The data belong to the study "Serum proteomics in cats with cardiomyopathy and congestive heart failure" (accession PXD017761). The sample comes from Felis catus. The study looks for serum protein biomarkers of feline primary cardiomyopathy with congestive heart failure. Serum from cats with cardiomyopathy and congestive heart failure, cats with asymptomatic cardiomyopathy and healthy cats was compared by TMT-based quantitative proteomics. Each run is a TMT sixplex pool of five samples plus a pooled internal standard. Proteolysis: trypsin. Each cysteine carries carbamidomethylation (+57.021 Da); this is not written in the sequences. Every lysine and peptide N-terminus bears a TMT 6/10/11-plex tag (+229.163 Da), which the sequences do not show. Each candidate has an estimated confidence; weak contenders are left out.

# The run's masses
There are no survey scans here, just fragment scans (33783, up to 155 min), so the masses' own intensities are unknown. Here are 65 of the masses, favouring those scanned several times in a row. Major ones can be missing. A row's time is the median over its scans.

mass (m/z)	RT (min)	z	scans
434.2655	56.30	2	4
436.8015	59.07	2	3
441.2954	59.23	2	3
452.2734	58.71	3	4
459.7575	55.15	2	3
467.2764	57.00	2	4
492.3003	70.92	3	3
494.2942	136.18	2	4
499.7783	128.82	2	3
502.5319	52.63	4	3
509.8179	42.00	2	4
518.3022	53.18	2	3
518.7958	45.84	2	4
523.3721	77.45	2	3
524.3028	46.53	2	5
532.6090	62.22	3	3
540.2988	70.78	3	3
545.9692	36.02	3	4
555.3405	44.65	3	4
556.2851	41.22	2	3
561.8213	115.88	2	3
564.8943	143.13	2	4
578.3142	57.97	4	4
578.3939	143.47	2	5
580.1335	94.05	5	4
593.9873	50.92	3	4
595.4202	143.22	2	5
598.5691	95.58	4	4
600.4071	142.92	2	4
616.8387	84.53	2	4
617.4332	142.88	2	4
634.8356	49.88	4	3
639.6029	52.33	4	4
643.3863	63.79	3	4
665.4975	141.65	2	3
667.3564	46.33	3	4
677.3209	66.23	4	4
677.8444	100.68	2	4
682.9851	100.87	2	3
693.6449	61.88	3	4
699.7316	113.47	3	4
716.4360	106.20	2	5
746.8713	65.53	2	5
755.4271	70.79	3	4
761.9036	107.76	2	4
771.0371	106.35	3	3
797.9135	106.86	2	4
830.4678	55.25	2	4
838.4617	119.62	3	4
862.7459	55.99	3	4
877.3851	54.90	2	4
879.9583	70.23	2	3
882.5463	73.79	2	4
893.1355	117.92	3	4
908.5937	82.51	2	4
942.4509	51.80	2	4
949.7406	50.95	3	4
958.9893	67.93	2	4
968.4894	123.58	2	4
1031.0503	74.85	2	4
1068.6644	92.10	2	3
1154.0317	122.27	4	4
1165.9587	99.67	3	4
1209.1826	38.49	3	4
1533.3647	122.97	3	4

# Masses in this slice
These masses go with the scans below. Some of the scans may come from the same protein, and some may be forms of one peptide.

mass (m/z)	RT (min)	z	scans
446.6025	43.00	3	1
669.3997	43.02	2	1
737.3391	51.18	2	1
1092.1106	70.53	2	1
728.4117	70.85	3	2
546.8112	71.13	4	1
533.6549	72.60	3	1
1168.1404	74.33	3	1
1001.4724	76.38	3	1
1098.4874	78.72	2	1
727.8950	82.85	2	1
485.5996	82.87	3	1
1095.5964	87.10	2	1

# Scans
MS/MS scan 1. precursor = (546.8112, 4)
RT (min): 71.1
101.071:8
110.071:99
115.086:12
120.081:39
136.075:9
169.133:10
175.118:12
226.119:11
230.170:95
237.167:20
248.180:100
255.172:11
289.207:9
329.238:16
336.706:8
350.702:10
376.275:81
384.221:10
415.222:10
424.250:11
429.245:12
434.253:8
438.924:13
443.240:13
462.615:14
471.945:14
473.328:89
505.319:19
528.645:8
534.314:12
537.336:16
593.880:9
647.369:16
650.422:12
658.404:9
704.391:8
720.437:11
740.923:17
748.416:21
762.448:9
Peptide call: HGIFTPVTNPQSGLEK as its M+1 isotope
Estimated confidence: 0.75
Not ruled out: other (0.25)
Source protein: Plasminogen (PLG, A0ABI7ZLQ3), if the peptide is right
Peak labels:
- 101.071: immonium Q
- 110.071: immonium H
- 120.081: immonium F
- 230.170: cleaved tag
- 376.275: y1
- 384.221: b5-H2O 2+
- 424.250: b2
- 505.319: y2
- 537.336: b3
- 647.369: b10 2+
- 658.404: y4-NH3
- 762.448: y5

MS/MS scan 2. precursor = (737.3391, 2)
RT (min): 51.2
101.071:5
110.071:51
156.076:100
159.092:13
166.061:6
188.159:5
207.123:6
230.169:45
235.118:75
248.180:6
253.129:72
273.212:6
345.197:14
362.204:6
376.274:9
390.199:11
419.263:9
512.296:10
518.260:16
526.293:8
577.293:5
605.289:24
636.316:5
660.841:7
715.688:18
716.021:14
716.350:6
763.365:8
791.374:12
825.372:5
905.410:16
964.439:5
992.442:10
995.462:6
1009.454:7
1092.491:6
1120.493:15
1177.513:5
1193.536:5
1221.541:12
Peptide call: CQSWNSQTPH
Estimated confidence: 0.99
Source protein: Plasminogen (PLG, A0ABI7ZLQ3)
Peak labels:
- 101.071: immonium Q
- 110.071: immonium H
- 156.076: y1
- 159.092: immonium W
- 230.169: cleaved tag
- 235.118: y2-H2O
- 253.129: y2
- 362.204: a1
- 390.199: b1
- 518.260: b2
- 577.293: a3
- 605.289: b3
- 791.374: b4
- 905.410: b5
- 992.442: b6
- 1120.493: b7
- 1221.541: b8

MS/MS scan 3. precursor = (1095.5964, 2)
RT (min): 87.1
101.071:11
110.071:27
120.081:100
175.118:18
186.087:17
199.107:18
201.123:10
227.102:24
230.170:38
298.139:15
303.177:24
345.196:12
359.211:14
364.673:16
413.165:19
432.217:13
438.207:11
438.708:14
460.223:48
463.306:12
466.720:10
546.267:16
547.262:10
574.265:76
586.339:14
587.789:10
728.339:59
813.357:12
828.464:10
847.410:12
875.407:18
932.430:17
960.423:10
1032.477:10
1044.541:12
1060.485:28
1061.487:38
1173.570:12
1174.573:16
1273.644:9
Peptide call: ELNLETDVQDIEVSK
Estimated confidence: 0.90
Source protein: Plasminogen (PLG, A0ABI7ZLQ3)
Peak labels:
- 101.071: immonium Q
- 230.170: cleaved tag
- 359.211: b1
- 463.306: y2
- 586.339: b3
- 828.464: b5
- 1044.541: b7

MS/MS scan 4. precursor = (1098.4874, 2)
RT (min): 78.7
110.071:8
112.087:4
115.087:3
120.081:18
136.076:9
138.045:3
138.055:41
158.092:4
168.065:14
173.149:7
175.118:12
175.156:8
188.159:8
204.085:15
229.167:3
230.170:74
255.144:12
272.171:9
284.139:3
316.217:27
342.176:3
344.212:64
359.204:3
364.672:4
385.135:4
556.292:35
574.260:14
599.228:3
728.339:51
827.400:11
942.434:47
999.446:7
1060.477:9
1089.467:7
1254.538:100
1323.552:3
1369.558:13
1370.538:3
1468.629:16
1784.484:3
Peptide call: NPDGDVN[Deamidated]GPWCYTMSPR
Estimated confidence: 0.99
Source protein: Plasminogen (PLG, A0ABI7ZLQ3)
Peak labels:
- 112.087: immonium R-NH3
- 136.076: immonium Y
- 158.092: y1-NH3
- 175.118: y1
- 230.170: cleaved tag
- 255.144: y2-NH3
- 272.171: y2
- 284.139: internal PW
- 316.217: a1
- 342.176: y3-NH3
- 344.212: b1
- 359.204: y3
- 385.135: internal PDGD
- 556.292: b3
- 574.260: y5-NH3
- 599.228: internal PDGDVN[Deamidated]
- 728.339: b5
- 827.400: b6
- 942.434: b7
- 999.446: b8
- 1254.538: y10
- 1369.558: y11
- 1468.629: y12

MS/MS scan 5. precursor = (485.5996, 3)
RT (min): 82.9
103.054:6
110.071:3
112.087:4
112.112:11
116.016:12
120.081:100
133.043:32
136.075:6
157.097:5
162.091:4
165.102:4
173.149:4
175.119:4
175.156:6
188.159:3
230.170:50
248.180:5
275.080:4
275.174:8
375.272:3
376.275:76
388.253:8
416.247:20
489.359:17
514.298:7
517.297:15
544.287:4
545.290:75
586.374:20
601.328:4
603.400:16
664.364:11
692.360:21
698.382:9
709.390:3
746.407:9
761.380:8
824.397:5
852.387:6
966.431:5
Peptide call: WEFCNLK
Estimated confidence: 0.99
Source protein: Plasminogen (PLG, A0ABI7ZLQ3)
Peak labels:
- 120.081: immonium F
- 133.043: immonium C(cam)
- 230.170: cleaved tag
- 275.080: internal CN
- 376.275: y1
- 388.253: a1
- 416.247: b1
- 489.359: y2
- 517.297: a2
- 545.290: b2
- 586.374: y3-NH3
- 603.400: y3
- 664.364: a3
- 692.360: b3
- 746.407: y4-NH3
- 824.397: a4
- 852.387: b4
- 966.431: b5

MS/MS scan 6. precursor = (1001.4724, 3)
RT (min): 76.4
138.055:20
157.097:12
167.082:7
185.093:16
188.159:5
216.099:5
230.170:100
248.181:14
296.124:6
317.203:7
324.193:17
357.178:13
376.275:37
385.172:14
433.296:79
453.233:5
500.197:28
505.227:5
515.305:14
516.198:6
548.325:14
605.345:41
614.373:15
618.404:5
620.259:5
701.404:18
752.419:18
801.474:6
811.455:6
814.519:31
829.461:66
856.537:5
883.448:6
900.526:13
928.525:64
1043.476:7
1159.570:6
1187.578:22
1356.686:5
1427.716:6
Peptide call: SPTVSQVPSAEDPSESDCM[Oxidation]FGN[Deamidated]GK as its M+1 isotope
Estimated confidence: 0.90
Source protein: Plasminogen (PLG, A0ABI7ZLQ3)
Peak labels:
- 157.097: internal PS-CO
- 167.082: internal PS-H2O
- 185.093: internal PS
- 216.099: internal SQ
- 230.170: cleaved tag
- 317.203: b1
- 376.275: y1
- 385.172: internal PSAE
- 433.296: y2
- 500.197: internal PSAED
- 515.305: b3
- 548.325: y3
- 605.345: y4
- 614.373: b4
- 701.404: b5
- 752.419: y5
- 811.455: b6-H2O
- 829.461: b6
- 928.525: b7
- 1427.716: b12

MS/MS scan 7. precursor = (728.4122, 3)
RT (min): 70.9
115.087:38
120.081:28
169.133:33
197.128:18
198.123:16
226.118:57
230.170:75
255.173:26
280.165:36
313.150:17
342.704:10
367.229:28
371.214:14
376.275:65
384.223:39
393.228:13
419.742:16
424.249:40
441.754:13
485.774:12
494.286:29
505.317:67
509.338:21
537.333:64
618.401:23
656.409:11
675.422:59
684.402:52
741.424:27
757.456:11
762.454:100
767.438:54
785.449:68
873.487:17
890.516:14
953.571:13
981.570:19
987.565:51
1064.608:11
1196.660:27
Peptide call: HGIFTPVTNPQSGLEK
Estimated confidence: 0.99
Source protein: Plasminogen (PLG, A0ABI7ZLQ3)
Peak labels:
- 120.081: immonium F
- 169.133: internal PV-CO
- 197.128: internal PV
- 198.123: internal PQ-CO
- 226.118: internal PQ
- 230.170: cleaved tag
- 313.150: internal TNP
- 342.704: b4 2+
- 367.229: b1
- 376.275: y1
- 384.223: b5-H2O 2+
- 393.228: b5 2+
- 424.249: b2
- 441.754: b6 2+
- 485.774: y7-NH3 2+
- 494.286: y7 2+
- 505.317: y2
- 509.338: a3
- 537.333: b3
- 618.401: y3
- 656.409: a4
- 675.422: y4
- 684.402: b4
- 757.456: a5
- 762.454: y5
- 767.438: b5-H2O
- 785.449: b5
- 873.487: y6-NH3
- 890.516: y6
- 953.571: a7
- 981.570: b7
- 987.565: y7
- 1064.608: b8-H2O
- 1196.660: b9

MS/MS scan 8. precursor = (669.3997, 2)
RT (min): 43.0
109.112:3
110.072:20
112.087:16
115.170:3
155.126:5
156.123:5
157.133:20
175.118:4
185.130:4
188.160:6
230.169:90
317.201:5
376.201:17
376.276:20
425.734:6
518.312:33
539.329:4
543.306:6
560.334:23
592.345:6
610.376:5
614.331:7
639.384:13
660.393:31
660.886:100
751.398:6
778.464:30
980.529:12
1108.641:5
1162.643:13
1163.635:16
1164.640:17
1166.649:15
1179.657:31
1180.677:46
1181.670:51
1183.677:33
Peptide call: SSRPAAYK
Estimated confidence: 0.95
Source protein: Plasminogen (PLG, A0ABI7ZLQ3)
Peak labels:
- 112.087: immonium R-NH3
- 230.169: cleaved tag
- 317.201: b1
- 376.276: y1
- 543.306: b3-NH3
- 560.334: b3
- 610.376: y3
- 660.393: precursor-H2O 2+
- 660.886: precursor-NH3 2+
- 778.464: y5

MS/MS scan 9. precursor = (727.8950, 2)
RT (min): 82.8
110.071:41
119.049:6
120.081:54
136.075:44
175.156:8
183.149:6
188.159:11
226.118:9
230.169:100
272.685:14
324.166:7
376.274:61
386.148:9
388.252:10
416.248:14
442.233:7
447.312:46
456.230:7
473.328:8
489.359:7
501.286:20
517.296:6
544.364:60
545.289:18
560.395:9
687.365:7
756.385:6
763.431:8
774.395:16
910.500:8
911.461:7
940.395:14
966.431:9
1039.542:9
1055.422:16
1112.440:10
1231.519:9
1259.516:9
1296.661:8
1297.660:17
Same neutral mass as scan 5, in a different charge state and at about the same time. Recurring here: scan 5's b1, b2, b5, y1 and y2.
Peptide call: WEFCNLK
Estimated confidence: 0.99
Source protein: Plasminogen (PLG, A0ABI7ZLQ3)
Peak labels:
- 120.081: immonium F
- 230.169: cleaved tag
- 376.274: y1
- 388.252: a1
- 416.248: b1
- 489.359: y2
- 517.296: a2
- 545.289: b2
- 763.431: y4
- 910.500: y5
- 966.431: b5
- 1039.542: y6

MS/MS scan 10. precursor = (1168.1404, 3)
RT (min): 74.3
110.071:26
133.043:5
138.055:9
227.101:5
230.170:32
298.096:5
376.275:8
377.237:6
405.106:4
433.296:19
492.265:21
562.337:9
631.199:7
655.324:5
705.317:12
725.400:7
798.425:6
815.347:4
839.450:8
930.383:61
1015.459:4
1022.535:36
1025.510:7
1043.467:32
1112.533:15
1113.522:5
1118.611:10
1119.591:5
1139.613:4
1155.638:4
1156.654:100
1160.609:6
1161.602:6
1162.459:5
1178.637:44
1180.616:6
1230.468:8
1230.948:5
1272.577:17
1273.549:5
Peptide call: FDYCDIPECEDECMHCSGENYEGK
Estimated confidence: 0.99
Source protein: Plasminogen (PLG, A0ABI7ZLQ3)
Peak labels:
- 110.071: immonium H
- 133.043: immonium C(cam)
- 227.101: internal PE
- 230.170: cleaved tag
- 298.096: internal HC
- 376.275: y1
- 377.237: b1
- 405.106: internal CED
- 433.296: y2
- 492.265: b2
- 562.337: y3
- 631.199: internal PECED
- 655.324: b3
- 705.317: y10 2+
- 725.400: y4
- 815.347: b4
- 839.450: y5
- 930.383: b5
- 1025.510: y7
- 1043.467: b6
- 1112.533: y8
- 1162.459: precursor-NH3 3+
- 1230.468: y18 2+
- 1272.577: y9

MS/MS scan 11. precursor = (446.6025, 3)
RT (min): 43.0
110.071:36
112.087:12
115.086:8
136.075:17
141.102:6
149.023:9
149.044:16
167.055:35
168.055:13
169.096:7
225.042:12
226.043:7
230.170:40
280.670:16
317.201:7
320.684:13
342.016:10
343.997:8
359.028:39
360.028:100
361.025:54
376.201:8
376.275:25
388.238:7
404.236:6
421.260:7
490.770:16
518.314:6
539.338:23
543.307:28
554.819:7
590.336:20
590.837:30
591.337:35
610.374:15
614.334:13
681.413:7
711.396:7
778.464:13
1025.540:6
The same neutral mass as scan 8, in a different charge state and at about the same time. Shared peaks include that scan's b1, y1, y3 and y5.
Peptide call: SSRPAAYK
Estimated confidence: 0.99
Source protein: Plasminogen (PLG, A0ABI7ZLQ3)
Peak labels:
- 112.087: immonium R-NH3
- 136.075: immonium Y
- 230.170: cleaved tag
- 280.670: b3 2+
- 317.201: b1
- 320.684: b4-NH3 2+
- 376.275: y1
- 404.236: b2
- 539.338: y2
- 543.307: b3-NH3
- 610.374: y3
- 681.413: y4
- 711.396: b5-NH3
- 778.464: y5

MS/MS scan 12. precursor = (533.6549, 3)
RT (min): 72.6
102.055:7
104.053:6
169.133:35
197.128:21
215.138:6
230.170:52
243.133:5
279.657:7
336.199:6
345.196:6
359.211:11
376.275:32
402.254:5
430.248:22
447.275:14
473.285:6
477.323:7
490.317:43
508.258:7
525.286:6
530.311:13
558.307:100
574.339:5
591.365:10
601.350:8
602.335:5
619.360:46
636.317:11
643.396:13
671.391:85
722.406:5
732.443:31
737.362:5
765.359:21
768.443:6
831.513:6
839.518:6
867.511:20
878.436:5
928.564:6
Peptide call: EAQLPVIENK
Estimated confidence: 0.99
Source protein: Plasminogen (PLG, A0ABI7ZLQ3)
Peak labels:
- 102.055: immonium E
- 169.133: internal PV-CO
- 197.128: internal PV
- 215.138: internal IE-CO
- 230.170: cleaved tag
- 243.133: internal IE
- 359.211: b1
- 376.275: y1
- 402.254: a2
- 430.248: b2
- 490.317: y2
- 530.311: a3
- 558.307: b3
- 601.350: y3-H2O
- 602.335: y3-NH3
- 619.360: y3
- 643.396: a4
- 671.391: b4
- 732.443: y4
- 768.443: b5
- 831.513: y5
- 839.518: a6
- 867.511: b6
- 928.564: y6

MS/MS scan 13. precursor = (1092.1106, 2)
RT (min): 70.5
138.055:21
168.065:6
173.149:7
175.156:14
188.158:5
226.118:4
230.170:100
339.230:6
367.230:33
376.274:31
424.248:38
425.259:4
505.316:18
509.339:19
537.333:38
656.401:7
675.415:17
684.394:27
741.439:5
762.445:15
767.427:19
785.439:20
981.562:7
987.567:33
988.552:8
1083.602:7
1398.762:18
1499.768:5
Same neutral mass as scan 7, in a different charge state and at about the same time. Recurring here: that scan's b4, b5, b7, y1, y2, y4, y5 and y7.
Peptide call: HGIFTPVTNPQSGLEK
Estimated confidence: 0.99
Source protein: Plasminogen (PLG, A0ABI7ZLQ3)
Peak labels:
- 226.118: internal PQ
- 230.170: cleaved tag
- 339.230: a1
- 367.230: b1
- 376.274: y1
- 424.248: b2
- 505.316: y2
- 509.339: a3
- 537.333: b3
- 656.401: a4
- 675.415: y4
- 684.394: b4
- 762.445: y5
- 767.427: b5-H2O
- 785.439: b5
- 981.562: b7
- 987.567: y7
- 1083.602: precursor-NH3 2+
- 1398.762: y11

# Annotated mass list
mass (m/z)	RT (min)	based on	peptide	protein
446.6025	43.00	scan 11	SSRPAAYK	PLG
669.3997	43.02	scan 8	SSRPAAYK	PLG
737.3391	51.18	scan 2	CQSWNSQTPH	PLG
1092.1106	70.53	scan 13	HGIFTPVTNPQSGLEK	PLG
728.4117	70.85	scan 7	HGIFTPVTNPQSGLEK	PLG
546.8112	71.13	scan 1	HGIFTPVTNPQSGLEK as its M+1 isotope (uncertain)	PLG, if the peptide is right
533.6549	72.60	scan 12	EAQLPVIENK	PLG
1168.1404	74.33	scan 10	FDYCDIPECEDECMHCSGENYEGK	PLG
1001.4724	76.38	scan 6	SPTVSQVPSAEDPSESDCM[Oxidation]FGN[Deamidated]GK as its M+1 isotope	PLG
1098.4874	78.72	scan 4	NPDGDVN[Deamidated]GPWCYTMSPR	PLG
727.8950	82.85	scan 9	WEFCNLK	PLG
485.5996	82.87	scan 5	WEFCNLK	PLG
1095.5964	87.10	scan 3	ELNLETDVQDIEVSK	PLG

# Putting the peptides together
- Scans 2, 3, 4, 5, 6, 7, 8, 9, 10, 11, 12 and 13: 9 peptides of Plasminogen (PLG, A0ABI7ZLQ3). These scans cover residues 173-196, 206-215, 448-454, 466-489, 515-530, 535-551, 629-636, 644-658 and 720-729 of its 812 residues. Scan 1 may belong here too.